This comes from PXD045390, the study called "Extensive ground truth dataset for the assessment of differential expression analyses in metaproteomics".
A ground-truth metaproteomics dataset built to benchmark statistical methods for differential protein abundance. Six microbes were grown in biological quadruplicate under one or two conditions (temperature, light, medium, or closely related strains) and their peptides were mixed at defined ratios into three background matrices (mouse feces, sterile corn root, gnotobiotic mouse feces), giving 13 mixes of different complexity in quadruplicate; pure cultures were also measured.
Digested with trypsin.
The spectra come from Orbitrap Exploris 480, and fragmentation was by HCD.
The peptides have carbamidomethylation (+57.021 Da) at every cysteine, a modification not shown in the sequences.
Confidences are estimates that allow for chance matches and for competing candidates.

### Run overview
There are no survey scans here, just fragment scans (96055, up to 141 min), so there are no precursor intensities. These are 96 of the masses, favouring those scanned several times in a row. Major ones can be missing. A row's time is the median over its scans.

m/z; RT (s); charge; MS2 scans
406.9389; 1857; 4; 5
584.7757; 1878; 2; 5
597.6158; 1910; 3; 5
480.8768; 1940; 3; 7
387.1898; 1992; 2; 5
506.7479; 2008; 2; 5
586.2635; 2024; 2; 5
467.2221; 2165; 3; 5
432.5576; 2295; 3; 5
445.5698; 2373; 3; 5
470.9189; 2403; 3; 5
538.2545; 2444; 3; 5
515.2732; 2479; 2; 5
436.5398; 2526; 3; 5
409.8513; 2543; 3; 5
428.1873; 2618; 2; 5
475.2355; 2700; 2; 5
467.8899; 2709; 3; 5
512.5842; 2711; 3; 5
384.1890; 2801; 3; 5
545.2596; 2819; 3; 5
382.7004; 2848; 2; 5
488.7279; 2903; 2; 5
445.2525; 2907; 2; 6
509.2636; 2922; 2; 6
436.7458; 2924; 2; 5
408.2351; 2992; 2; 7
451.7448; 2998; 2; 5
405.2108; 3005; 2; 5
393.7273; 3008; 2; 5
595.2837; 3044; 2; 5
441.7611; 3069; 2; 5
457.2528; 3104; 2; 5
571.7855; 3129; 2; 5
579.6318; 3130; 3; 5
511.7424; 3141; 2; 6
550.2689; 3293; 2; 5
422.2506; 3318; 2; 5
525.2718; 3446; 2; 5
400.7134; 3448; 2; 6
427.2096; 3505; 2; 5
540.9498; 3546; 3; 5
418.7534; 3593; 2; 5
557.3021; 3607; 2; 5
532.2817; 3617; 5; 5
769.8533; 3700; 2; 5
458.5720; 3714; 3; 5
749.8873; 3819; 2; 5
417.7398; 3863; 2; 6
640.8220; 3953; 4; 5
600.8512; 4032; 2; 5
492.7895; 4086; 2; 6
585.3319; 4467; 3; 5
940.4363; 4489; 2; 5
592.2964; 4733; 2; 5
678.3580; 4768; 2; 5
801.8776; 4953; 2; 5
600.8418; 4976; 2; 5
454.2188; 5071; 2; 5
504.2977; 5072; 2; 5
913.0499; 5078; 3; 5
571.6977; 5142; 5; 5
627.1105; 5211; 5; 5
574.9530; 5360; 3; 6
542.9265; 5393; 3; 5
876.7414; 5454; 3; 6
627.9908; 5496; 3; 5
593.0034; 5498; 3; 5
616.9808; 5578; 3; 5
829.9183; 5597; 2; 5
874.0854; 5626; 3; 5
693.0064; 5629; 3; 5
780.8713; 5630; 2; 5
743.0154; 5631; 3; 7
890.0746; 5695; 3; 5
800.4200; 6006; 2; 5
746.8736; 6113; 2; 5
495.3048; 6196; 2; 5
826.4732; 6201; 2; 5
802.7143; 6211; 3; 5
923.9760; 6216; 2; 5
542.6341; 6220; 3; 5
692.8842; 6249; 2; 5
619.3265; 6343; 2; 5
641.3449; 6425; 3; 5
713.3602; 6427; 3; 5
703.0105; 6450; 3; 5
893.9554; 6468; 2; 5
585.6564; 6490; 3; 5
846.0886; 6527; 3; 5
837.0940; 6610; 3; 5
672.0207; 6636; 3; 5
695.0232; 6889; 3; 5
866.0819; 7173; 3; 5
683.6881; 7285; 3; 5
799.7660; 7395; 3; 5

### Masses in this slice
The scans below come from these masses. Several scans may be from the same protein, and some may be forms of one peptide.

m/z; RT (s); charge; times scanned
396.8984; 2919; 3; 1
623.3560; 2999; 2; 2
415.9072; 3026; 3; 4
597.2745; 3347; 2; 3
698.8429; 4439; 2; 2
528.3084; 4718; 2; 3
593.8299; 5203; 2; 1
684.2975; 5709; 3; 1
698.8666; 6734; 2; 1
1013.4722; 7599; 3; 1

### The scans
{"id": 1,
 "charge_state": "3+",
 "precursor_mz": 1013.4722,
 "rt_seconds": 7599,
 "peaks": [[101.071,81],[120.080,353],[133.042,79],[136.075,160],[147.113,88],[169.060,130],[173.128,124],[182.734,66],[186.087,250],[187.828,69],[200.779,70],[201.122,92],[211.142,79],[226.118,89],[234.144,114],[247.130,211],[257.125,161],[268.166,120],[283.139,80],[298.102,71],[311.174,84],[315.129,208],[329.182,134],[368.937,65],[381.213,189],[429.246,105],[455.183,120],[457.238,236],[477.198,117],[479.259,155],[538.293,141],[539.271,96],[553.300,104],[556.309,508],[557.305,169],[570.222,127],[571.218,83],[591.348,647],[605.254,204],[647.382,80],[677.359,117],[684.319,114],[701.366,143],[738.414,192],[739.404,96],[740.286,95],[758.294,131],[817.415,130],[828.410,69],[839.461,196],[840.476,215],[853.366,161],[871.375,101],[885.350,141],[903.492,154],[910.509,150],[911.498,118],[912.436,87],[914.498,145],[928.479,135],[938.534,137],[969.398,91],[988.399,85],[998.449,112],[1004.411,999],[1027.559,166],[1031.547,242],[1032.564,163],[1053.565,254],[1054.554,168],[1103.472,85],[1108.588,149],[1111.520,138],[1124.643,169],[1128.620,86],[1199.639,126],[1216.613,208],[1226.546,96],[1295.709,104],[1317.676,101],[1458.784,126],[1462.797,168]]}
Likeliest peptide: GQEPGTDAEILDFCTSTYDVTFPIFSK (prob. 99%)
Marked peaks: 147.113 -> y1 +K; 234.144 -> y2 +S; 381.213 -> y3 +F; 591.348 -> y5 +PI; 738.414 -> y6 +F; 839.461 -> y7 +T; 938.534 -> y8 +V; 1053.565 -> y9 +D; 1216.613 -> y10 +Y; 1317.676 -> y11 +T; 186.087 -> b2 +GQ; 315.129 -> b3 +E; 885.350 -> b9; 998.449 -> b10 +I; 1111.520 -> b11 +L; 1226.546 -> b12 +D; 169.060 -> b2-NH3; 298.102 -> b3-NH3; 101.071 -> imm. Q; 120.080 -> imm. F; 133.042 -> imm. C(cam); 136.075 -> imm. Y
Likely also present: TVQQVPVGTPTPPGVQPAPVAPLPSYEQLVPQGGDDTSLD [z=4] - 201.122 -> b2; 247.130 -> y2; 329.182 -> b3; 457.238 -> b4; 556.309 -> b5; 1004.411 -> y10; 1458.784 -> b15

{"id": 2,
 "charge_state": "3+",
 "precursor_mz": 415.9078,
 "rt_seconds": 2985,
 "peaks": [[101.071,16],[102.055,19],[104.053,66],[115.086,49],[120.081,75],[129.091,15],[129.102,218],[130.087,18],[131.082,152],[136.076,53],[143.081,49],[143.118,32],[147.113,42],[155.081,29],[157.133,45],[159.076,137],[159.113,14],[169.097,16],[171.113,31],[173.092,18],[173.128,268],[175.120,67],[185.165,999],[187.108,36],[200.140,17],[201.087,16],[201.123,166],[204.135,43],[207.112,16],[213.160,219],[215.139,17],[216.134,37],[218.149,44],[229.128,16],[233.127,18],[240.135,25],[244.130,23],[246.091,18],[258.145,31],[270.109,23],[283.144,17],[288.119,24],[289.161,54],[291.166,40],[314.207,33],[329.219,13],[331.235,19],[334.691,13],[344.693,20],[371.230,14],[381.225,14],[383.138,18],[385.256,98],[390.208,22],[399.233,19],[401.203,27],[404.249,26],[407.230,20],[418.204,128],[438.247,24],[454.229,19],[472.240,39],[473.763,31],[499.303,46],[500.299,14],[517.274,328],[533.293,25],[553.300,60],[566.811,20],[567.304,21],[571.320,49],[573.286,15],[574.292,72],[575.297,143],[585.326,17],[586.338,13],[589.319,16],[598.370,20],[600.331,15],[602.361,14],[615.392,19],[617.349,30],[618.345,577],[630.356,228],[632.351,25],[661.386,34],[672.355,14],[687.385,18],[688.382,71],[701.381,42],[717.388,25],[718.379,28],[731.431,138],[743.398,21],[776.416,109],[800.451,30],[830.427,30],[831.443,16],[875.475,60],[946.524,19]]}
Likeliest peptide: LVSAVDKELSKG (prob. 99%)
Marked peaks: 204.135 -> y2 +KG; 291.166 -> y3 +S; 404.249 -> y4 +L; 533.293 -> y5 +E; 661.386 -> y6 +K; 776.416 -> y7 +D; 875.475 -> y8 +V; 438.247 -> y8++; 946.524 -> y9 +A; 473.763 -> y9++; 517.274 -> y10++ +S; 566.811 -> y11++ +V; 213.160 -> b2 +LV; 371.230 -> b4 +SA; 585.326 -> b6 +VD; 187.108 -> y2-NH3; 258.145 -> y5-H2O++; 567.304 -> b6-H2O; 185.165 -> a2; 329.219 -> int. LSK; 472.240 -> int. VDKE; 102.055 -> imm. E

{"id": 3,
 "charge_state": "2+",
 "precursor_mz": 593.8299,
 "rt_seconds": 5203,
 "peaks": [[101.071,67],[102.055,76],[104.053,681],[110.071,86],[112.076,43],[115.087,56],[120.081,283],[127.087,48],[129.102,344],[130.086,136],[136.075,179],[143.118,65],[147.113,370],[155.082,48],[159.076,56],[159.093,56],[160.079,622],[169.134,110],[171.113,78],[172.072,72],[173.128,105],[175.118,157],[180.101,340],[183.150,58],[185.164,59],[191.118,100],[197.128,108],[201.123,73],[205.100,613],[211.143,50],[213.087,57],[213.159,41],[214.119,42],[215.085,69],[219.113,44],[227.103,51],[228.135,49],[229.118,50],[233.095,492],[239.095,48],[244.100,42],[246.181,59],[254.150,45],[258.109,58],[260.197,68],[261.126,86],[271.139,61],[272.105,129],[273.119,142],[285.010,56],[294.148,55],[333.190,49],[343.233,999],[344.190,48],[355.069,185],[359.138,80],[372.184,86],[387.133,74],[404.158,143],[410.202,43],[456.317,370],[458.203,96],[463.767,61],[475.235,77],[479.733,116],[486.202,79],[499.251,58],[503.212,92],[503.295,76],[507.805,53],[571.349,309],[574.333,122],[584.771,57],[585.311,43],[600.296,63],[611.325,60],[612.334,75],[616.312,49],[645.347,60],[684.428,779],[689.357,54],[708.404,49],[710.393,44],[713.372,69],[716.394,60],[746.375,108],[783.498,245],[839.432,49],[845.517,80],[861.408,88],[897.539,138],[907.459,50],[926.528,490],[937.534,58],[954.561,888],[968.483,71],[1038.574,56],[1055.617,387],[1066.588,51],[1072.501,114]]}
Likeliest peptide: MTGNVLDIPVK (prob. 99%)
Marked peaks: 147.113 -> y1 +K; 246.181 -> y2 +V; 343.233 -> y3 +P; 456.317 -> y4 +I; 571.349 -> y5 +D; 684.428 -> y6 +L; 783.498 -> y7 +V; 897.539 -> y8 +N; 954.561 -> y9 +G; 1055.617 -> y10 +T; 233.095 -> b2 +MT; 404.158 -> b4 +GN; 616.312 -> b6 +VL; 129.102 -> y1-H2O; 130.086 -> y1-NH3; 937.534 -> y9-NH3; 1038.574 -> y10-NH3; 215.085 -> b2-H2O; 272.105 -> b3-H2O; 387.133 -> b4-NH3; 486.202 -> b5-NH3; 205.100 -> a2; 585.311 -> precursor-NH3++; 159.076 -> int. TG; 169.134 -> int. PV-CO; 172.072 -> int. GN; 183.150 -> int. IP-CO; 185.164 -> int. VL-CO; 197.128 -> int. PV; 201.123 -> int. LD-CO; 211.143 -> int. IP; 213.159 -> int. VL; 214.119 -> int. NV; 229.118 -> int. LD; 271.139 -> int. GNV; 273.119 -> int. TGN; 372.184 -> int. TGNV; 104.053 -> imm. M

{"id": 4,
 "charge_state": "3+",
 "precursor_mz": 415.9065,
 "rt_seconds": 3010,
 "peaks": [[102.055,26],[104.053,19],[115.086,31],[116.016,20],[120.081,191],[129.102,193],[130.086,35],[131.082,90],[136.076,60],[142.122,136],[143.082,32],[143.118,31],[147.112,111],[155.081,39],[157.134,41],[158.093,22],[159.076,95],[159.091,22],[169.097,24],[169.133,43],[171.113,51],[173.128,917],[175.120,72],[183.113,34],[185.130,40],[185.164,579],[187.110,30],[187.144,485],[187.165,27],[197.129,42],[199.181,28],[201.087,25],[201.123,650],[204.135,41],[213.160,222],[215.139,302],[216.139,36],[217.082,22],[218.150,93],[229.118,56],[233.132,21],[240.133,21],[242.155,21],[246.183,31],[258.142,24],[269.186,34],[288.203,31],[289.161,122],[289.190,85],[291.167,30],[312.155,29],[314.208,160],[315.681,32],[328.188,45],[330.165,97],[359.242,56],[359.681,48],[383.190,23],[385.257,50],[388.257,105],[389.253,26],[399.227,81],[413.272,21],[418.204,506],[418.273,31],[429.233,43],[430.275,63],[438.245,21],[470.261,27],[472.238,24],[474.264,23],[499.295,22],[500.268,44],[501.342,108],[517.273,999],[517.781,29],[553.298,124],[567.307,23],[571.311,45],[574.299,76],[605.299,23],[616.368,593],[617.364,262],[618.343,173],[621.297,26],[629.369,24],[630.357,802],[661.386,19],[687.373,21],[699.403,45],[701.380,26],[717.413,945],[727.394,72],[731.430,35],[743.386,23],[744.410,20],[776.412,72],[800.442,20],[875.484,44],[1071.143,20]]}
The same precursor as scan 2 and at about the same time. The peaks in common include that scan's b2, y2, y3, y6, y7, y8, y8++ and y10++.
Likeliest peptide: LVSAVDKELSKG (prob. 95%)
Marked peaks: 204.135 -> y2 +KG; 291.167 -> y3 +S; 661.386 -> y6 +KEL; 776.412 -> y7 +D; 875.484 -> y8 +V; 438.245 -> y8++; 517.273 -> y10++ +SA; 213.160 -> b2 +LV; 187.110 -> y2-NH3; 258.142 -> y5-H2O++; 429.233 -> y8-H2O++; 567.307 -> b6-H2O; 185.164 -> a2; 102.055 -> imm. E

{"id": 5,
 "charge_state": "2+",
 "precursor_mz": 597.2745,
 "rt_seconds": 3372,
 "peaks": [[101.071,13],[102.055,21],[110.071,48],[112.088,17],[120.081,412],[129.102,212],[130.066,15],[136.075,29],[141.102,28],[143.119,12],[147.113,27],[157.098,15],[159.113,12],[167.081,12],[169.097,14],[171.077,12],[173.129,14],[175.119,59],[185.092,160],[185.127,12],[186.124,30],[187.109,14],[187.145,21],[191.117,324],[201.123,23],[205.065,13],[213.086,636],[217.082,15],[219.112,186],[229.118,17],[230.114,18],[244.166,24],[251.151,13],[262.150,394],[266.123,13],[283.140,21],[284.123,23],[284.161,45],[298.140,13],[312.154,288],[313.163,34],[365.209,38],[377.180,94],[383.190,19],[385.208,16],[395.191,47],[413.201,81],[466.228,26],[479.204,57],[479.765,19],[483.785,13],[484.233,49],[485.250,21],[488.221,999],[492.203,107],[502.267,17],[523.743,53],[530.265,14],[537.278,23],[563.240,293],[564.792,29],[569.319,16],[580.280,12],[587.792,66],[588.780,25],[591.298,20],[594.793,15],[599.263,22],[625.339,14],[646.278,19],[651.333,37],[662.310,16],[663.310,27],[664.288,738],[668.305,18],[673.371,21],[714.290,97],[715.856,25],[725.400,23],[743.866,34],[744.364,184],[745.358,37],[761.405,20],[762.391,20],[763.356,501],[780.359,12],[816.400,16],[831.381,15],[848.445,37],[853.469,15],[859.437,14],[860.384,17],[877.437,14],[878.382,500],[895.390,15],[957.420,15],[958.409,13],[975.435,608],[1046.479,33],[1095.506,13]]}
Likeliest peptide: FAPDVTADDSR (prob. 99%)
Marked peaks: 175.119 -> y1 +R; 262.150 -> y2 +S; 377.180 -> y3 +D; 492.203 -> y4 +D; 563.240 -> y5 +A; 664.288 -> y6 +T; 763.356 -> y7 +V; 878.382 -> y8 +D; 975.435 -> y9 +P; 488.221 -> y9++; 1046.479 -> y10 +A; 523.743 -> y10++; 219.112 -> b2 +FA; 530.265 -> b5 +PDV; 646.278 -> y6-H2O; 957.420 -> y9-H2O; 958.409 -> y9-NH3; 191.117 -> a2; 502.267 -> a5; 141.102 -> int. AP-CO; 169.097 -> int. AP; 173.129 -> int. VT-CO; 185.092 -> int. PD-CO; 201.123 -> int. VT; 213.086 -> int. PD; 284.123 -> int. APD; 312.154 -> int. PDV; 383.190 -> int. APDV; 413.201 -> int. PDVT; 599.263 -> int. PDVTAD; 112.088 -> imm. R-NH3; 120.081 -> imm. F

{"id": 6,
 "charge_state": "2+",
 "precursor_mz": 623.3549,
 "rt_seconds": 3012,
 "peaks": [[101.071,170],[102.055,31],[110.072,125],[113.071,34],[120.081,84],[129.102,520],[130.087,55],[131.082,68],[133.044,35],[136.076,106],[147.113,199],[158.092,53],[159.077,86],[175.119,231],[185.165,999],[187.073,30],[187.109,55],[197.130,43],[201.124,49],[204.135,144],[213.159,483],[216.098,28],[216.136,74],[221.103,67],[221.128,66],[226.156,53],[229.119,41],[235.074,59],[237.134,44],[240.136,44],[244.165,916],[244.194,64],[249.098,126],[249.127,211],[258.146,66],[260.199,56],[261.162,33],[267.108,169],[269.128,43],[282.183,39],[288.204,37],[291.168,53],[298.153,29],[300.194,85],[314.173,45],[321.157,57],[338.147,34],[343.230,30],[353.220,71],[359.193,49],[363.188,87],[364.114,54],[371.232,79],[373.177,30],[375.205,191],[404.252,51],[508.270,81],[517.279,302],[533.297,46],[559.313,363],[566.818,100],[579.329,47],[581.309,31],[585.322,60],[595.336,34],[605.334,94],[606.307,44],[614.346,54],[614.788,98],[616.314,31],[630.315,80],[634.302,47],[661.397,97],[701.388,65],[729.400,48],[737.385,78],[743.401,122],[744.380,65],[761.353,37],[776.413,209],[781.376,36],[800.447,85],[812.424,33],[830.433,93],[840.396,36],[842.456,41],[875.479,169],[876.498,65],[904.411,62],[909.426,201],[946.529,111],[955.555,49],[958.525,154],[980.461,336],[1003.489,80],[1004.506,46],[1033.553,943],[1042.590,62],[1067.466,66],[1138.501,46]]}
The same neutral mass as scan 4, at another charge and at about the same time. Shared peaks include scan 4's b2, y2, y3, y6, y7, y8 and y10++.
Likeliest peptide: LVSAVDKELSKG (prob. 99%)
Marked peaks: 204.135 -> y2 +KG; 291.168 -> y3 +S; 404.252 -> y4 +L; 533.297 -> y5 +E; 661.397 -> y6 +K; 776.413 -> y7 +D; 875.479 -> y8 +V; 946.529 -> y9 +A; 1033.553 -> y10 +S; 517.279 -> y10++; 566.818 -> y11++ +V; 213.159 -> b2 +LV; 300.194 -> b3 +S; 371.232 -> b4 +A; 585.322 -> b6 +VD; 842.456 -> b8 +KE; 955.555 -> b9 +L; 1042.590 -> b10 +S; 187.109 -> y2-NH3; 508.270 -> y10-H2O++; 282.183 -> b3-H2O; 353.220 -> b4-H2O; 185.165 -> a2; 614.346 -> precursor-H2O++; 240.136 -> int. VSA-H2O; 258.146 -> int. VSA; 373.177 -> int. DKE; 102.055 -> imm. E

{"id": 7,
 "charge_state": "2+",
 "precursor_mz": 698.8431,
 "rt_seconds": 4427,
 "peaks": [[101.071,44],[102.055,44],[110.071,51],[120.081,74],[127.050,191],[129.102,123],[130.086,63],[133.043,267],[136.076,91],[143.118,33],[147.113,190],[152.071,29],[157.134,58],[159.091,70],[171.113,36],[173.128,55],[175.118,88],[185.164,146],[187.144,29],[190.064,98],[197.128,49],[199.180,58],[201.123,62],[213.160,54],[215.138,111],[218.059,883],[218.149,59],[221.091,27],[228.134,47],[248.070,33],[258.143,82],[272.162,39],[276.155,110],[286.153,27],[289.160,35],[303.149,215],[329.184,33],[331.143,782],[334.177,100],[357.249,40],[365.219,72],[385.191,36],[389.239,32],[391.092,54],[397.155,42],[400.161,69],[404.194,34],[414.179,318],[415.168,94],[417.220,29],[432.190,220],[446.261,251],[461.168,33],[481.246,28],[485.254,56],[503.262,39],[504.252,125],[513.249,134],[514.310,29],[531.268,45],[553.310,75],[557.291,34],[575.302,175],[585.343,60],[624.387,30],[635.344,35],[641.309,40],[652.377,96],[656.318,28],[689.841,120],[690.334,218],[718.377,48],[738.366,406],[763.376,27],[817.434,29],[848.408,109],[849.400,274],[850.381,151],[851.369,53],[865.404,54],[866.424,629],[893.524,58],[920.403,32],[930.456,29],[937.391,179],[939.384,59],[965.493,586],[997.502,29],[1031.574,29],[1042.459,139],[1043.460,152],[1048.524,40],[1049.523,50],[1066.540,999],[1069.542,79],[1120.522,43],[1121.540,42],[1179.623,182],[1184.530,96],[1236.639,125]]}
Likeliest peptide: CGLTVQYEGLEK (prob. 99%)
Marked peaks: 147.113 -> y1 +K; 276.155 -> y2 +E; 389.239 -> y3 +L; 446.261 -> y4 +G; 575.302 -> y5 +E; 738.366 -> y6 +Y; 866.424 -> y7 +Q; 965.493 -> y8 +V; 1066.540 -> y9 +T; 1179.623 -> y10 +L; 1236.639 -> y11 +G; 218.059 -> b2 +CG; 331.143 -> b3 +L; 432.190 -> b4 +T; 129.102 -> y1-H2O; 130.086 -> y1-NH3; 258.143 -> y2-H2O; 557.291 -> y5-H2O; 848.408 -> y7-H2O; 849.400 -> y7-NH3; 1048.524 -> y9-H2O; 414.179 -> b4-H2O; 513.249 -> b5-H2O; 641.309 -> b6-H2O; 133.043 -> a1; 190.064 -> a2; 303.149 -> a3; 404.194 -> a4; 689.841 -> precursor-H2O++; 690.334 -> precursor-NH3++; 143.118 -> int. GL-CO; 171.113 -> int. GL; 173.128 -> int. TV-CO; 187.144 -> int. LT-CO; 197.128 -> int. LT-H2O; 201.123 -> int. TV; 215.138 -> int. LT; 228.134 -> int. VQ; 272.162 -> int. GLT; 329.184 -> int. TVQ; 101.071 -> imm. Q; 102.055 -> imm. E; 136.076 -> imm. Y; 1049.523 -> y9-H2O iso1
Likely also present: ERPVAVCDDISCWSQNR [z=3] - 175.118 -> y1; 286.153 -> b2; 289.160 -> y2; 417.220 -> y3; 504.252 -> y4; 553.310 -> b5; 652.377 -> b6; 937.391 -> y7; 1042.459 -> b9

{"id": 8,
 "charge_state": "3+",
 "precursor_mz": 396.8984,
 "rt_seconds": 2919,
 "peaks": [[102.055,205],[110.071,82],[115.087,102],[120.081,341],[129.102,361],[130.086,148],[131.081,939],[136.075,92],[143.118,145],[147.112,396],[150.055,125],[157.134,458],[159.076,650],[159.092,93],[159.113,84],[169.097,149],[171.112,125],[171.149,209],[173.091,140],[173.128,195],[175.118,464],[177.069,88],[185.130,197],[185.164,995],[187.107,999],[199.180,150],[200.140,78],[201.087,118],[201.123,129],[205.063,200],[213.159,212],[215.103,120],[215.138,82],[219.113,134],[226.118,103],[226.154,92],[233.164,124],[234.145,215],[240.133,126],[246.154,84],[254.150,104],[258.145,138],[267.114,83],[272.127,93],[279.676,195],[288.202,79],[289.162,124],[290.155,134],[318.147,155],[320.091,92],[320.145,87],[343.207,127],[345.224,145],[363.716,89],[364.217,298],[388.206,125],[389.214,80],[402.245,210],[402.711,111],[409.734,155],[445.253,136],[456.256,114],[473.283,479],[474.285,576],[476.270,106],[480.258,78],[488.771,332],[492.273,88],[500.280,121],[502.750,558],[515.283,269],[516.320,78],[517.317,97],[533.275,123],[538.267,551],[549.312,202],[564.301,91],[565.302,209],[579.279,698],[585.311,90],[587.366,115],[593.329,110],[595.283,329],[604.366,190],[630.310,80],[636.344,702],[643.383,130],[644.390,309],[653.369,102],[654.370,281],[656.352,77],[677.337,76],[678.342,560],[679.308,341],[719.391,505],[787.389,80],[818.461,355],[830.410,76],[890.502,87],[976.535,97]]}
Against scan 6, this peptide measures about 57.02 Da lighter. Shared peaks include scan 6's b2. Shifted by that mass: that scan's y2 to 147.112 (y1 here), y3 to 234.145 (y2 here), y5 to 476.270 (y4 here), y6 to 604.366 (y5 here), y7 to 719.391 (y6 here).
Likeliest peptide: LVSAVDKELSK (prob. 99%)
Marked peaks: 147.112 -> y1 +K; 234.145 -> y2 +S; 476.270 -> y4 +EL; 604.366 -> y5 +K; 719.391 -> y6 +D; 818.461 -> y7 +V; 409.734 -> y7++; 445.253 -> y8++ +A; 976.535 -> y9 +S; 488.771 -> y9++; 213.159 -> b2 +LV; 129.102 -> y1-H2O; 130.086 -> y1-NH3; 480.258 -> y9-NH3++; 185.164 -> a2; 102.055 -> imm. E
Likely also present: M[Oxidation]GLALNR [z=2] - 175.118 -> y1; 205.063 -> b2; 289.162 -> y2; 318.147 -> b3; 402.245 -> y3; 473.283 -> y4; 643.383 -> y6

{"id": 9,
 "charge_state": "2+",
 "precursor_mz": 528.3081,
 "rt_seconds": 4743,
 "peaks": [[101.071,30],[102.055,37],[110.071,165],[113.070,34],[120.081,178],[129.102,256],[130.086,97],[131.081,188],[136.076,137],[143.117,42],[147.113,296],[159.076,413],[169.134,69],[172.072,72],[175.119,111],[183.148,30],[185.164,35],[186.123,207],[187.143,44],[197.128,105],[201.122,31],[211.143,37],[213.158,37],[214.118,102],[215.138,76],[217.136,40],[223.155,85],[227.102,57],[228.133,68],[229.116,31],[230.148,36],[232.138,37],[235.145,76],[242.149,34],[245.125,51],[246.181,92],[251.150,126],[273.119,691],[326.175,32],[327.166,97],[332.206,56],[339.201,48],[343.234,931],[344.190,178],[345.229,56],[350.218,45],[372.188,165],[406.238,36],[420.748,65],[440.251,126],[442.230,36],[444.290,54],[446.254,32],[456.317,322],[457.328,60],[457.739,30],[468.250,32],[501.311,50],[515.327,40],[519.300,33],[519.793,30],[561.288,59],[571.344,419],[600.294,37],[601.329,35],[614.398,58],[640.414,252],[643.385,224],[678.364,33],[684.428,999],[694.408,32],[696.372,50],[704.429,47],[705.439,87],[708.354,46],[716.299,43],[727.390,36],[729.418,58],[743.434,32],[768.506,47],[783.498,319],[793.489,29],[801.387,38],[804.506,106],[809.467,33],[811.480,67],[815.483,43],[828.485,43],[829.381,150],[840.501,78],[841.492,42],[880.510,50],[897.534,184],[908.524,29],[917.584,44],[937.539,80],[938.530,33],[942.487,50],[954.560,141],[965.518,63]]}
Relative to scan 3, this peptide measures about 131.04 Da lighter. Shared peaks include scan 3's y2, y3, y4, y5, y6, y7, y8 and y9. Moved by the same mass: that scan's b4 to 273.119 (b3 here).
Likeliest peptide: TGNVLDIPVK (prob. 99%)
Marked peaks: 147.113 -> y1 +K; 246.181 -> y2 +V; 343.234 -> y3 +P; 456.317 -> y4 +I; 571.344 -> y5 +D; 684.428 -> y6 +L; 783.498 -> y7 +V; 897.534 -> y8 +N; 954.560 -> y9 +G; 159.076 -> b2 +TG; 273.119 -> b3 +N; 372.188 -> b4 +V; 600.294 -> b6 +LD; 129.102 -> y1-H2O; 130.086 -> y1-NH3; 880.510 -> y8-NH3; 937.539 -> y9-NH3; 468.250 -> b5-NH3; 131.081 -> a2; 245.125 -> a3; 344.190 -> a4; 519.300 -> precursor-H2O++; 519.793 -> precursor-NH3++; 169.134 -> int. PV-CO; 172.072 -> int. GN; 183.148 -> int. IP-CO; 185.164 -> int. VL-CO; 186.123 -> int. NV-CO; 197.128 -> int. PV; 201.122 -> int. LD-CO; 211.143 -> int. IP; 213.158 -> int. VL; 214.118 -> int. NV; 229.116 -> int. LD; 442.230 -> int. NVLD

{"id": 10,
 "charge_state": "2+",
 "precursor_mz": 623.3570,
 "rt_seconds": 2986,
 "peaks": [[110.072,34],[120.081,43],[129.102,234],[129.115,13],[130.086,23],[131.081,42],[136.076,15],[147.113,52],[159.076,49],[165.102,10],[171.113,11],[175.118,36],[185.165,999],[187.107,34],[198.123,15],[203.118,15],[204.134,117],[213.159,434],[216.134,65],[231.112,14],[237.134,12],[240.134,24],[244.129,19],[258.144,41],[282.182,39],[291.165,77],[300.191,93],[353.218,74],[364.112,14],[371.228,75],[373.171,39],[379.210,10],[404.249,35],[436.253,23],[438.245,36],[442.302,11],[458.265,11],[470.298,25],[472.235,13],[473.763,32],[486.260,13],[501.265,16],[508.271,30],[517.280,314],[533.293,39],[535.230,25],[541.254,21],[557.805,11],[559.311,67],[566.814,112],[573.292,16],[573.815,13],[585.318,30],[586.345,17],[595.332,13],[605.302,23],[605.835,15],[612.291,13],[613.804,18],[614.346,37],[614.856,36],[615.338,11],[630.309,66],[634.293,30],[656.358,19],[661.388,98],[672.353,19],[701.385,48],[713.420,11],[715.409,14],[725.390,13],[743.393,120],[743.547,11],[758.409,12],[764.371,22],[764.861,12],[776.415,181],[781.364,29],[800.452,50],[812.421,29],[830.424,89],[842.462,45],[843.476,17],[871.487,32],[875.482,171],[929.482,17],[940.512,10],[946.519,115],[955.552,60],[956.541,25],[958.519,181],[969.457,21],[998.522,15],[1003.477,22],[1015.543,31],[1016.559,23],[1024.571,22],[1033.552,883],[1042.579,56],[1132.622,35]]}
The same neutral mass as scan 4, at another charge and at about the same time. Recurring here: scan 4's b2, y2, y3, y6, y7, y8, y8++ and y10++.
Likeliest peptide: LVSAVDKELSKG (prob. 99%)
Marked peaks: 204.134 -> y2 +KG; 291.165 -> y3 +S; 404.249 -> y4 +L; 533.293 -> y5 +E; 661.388 -> y6 +K; 776.415 -> y7 +D; 875.482 -> y8 +V; 438.245 -> y8++; 946.519 -> y9 +A; 473.763 -> y9++; 1033.552 -> y10 +S; 517.280 -> y10++; 1132.622 -> y11 +V; 566.814 -> y11++; 213.159 -> b2 +LV; 300.191 -> b3 +S; 371.228 -> b4 +A; 470.298 -> b5 +V; 585.318 -> b6 +D; 713.420 -> b7 +K; 842.462 -> b8 +E; 955.552 -> b9 +L; 1042.579 -> b10 +S; 187.107 -> y2-NH3; 758.409 -> y7-H2O; 1015.543 -> y10-H2O; 508.271 -> y10-H2O++; 557.805 -> y11-H2O++; 282.182 -> b3-H2O; 353.218 -> b4-H2O; 1024.571 -> b10-H2O; 185.165 -> a2; 442.302 -> a5; 614.346 -> precursor-H2O++; 131.081 -> int. SA-CO; 159.076 -> int. SA; 171.113 -> int. AV; 198.123 -> int. SK-H2O; 216.134 -> int. SK; 240.134 -> int. KE-H2O; 244.129 -> int. DK; 258.144 -> int. KE; 373.171 -> int. DKE

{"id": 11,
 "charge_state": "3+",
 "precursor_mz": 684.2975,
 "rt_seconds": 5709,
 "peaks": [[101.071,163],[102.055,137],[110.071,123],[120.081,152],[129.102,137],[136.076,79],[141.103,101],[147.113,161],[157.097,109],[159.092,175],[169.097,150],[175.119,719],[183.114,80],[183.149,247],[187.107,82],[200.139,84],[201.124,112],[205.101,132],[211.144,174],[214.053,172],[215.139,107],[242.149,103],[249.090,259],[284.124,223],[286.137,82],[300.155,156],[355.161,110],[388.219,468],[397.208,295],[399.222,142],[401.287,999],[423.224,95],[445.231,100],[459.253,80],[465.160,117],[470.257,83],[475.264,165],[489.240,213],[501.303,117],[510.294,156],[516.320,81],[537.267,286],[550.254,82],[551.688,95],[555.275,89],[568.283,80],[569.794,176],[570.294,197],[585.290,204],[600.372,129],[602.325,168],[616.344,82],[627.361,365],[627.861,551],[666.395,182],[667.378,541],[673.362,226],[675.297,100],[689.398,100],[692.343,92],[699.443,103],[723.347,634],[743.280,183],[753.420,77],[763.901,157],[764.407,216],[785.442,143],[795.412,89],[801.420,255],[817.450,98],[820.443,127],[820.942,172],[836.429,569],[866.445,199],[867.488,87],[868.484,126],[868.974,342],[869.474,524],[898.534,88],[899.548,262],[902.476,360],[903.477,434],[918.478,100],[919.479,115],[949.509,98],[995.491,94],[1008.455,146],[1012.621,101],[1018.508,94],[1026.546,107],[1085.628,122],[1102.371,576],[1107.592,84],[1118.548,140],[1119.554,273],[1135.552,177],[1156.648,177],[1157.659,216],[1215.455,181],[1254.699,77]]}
Likeliest peptide: SHGMTGGDEDDILWNFEK (prob. 90%)
Marked peaks: 147.113 -> y1 +K; 423.224 -> y3 +FE; 537.267 -> y4 +N; 723.347 -> y5 +W; 836.429 -> y6 +L; 949.509 -> y7 +I; 475.264 -> y7++; 743.280 -> b8; 1102.371 -> b11 +EDD; 551.688 -> b11++; 1215.455 -> b12 +I; 129.102 -> y1-H2O; 102.055 -> imm. E; 110.071 -> imm. H; 120.081 -> imm. F; 159.092 -> imm. W
Likely also present: IPADASLVVLPGSK [z=2] - 211.144 -> b2; 388.219 -> y4; 397.208 -> b4; 501.303 -> y5; 555.275 -> b6; 600.372 -> y6; 699.443 -> y7; 1085.628 -> y11

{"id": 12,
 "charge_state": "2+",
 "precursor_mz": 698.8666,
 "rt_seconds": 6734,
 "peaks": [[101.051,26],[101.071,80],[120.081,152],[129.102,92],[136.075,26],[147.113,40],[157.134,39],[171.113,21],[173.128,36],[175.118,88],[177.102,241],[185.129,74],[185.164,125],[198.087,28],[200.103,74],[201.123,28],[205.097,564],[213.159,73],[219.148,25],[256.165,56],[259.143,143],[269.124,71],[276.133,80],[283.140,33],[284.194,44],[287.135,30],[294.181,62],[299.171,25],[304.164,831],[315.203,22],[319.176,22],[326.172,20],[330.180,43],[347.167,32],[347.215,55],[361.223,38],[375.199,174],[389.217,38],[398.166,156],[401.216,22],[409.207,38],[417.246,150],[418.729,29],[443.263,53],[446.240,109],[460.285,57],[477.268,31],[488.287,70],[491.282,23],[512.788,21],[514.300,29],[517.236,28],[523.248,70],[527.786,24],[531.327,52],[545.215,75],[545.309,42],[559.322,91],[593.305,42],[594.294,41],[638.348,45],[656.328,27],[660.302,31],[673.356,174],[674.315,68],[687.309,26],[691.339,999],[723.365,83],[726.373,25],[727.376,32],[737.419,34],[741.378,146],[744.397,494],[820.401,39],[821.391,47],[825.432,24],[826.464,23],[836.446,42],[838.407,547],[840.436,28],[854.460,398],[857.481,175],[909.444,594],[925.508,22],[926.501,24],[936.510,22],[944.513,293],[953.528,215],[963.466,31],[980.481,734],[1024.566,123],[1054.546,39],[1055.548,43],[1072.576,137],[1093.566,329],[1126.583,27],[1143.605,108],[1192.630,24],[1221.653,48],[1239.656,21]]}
Likeliest peptide: GFVIAAFPANDFK (prob. 99%)
Marked peaks: 147.113 -> y1 +K; 294.181 -> y2 +F; 409.207 -> y3 +D; 523.248 -> y4 +N; 691.339 -> y6 +PA; 838.407 -> y7 +F; 909.444 -> y8 +A; 980.481 -> y9 +A; 1093.566 -> y10 +I; 1192.630 -> y11 +V; 205.097 -> b2 +GF; 304.164 -> b3 +V; 417.246 -> b4 +I; 488.287 -> b5 +A; 559.322 -> b6 +A; 129.102 -> y1-H2O; 674.315 -> y6-NH3; 820.401 -> y7-H2O; 177.102 -> a2; 531.327 -> a6; 157.134 -> int. IA-CO; 185.129 -> int. IA; 185.164 -> int. VI-CO; 213.159 -> int. VI; 256.165 -> int. IAA; 283.140 -> int. PAN; 284.194 -> int. VIA; 398.166 -> int. PAND; 120.081 -> imm. F
Likely also present: KPEVDATLVAQSIAQQLER [z=3] - 175.118 -> y1; 673.356 -> y5; 741.378 -> b7; 744.397 -> y6; 854.460 -> b8; 857.481 -> y7; 944.513 -> y8; 953.528 -> b9; 1024.566 -> b10; 1072.576 -> y9; 1143.605 -> y10; 1239.656 -> b12

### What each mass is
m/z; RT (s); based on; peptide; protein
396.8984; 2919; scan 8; LVSAVDKELSK; Glutathione peroxidase (Q1MIL7)
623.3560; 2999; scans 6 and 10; LVSAVDKELSKG; Glutathione peroxidase (Q1MIL7)
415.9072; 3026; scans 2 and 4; LVSAVDKELSKG; Glutathione peroxidase (Q1MIL7)
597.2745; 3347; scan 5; FAPDVTADDSR; Glutathione peroxidase (Q1MIL7)
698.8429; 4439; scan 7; CGLTVQYEGLEK; Glutathione peroxidase (Q1MIL7)
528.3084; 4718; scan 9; TGNVLDIPVK; Glutathione peroxidase (Q1MIL7)
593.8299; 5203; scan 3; MTGNVLDIPVK; Glutathione peroxidase (Q1MIL7)
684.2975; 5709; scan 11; SHGMTGGDEDDILWNFEK; Glutathione peroxidase (Q1MIL7)
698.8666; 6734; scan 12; GFVIAAFPANDFK; Glutathione peroxidase (Q1MIL7)
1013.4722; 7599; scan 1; GQEPGTDAEILDFCTSTYDVTFPIFSK; Glutathione peroxidase (Q1MIL7)

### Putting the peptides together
- Scans 1, 2, 3, 4, 5, 6, 7, 8, 9, 10, 11 and 12: 9 peptides of Glutathione peroxidase (RL1698, Q1MIL7, Rhizobium johnstonii). These scans cover residues 1-11, 37-48, 57-96, 130-147 and 160-182 of its 182 residues.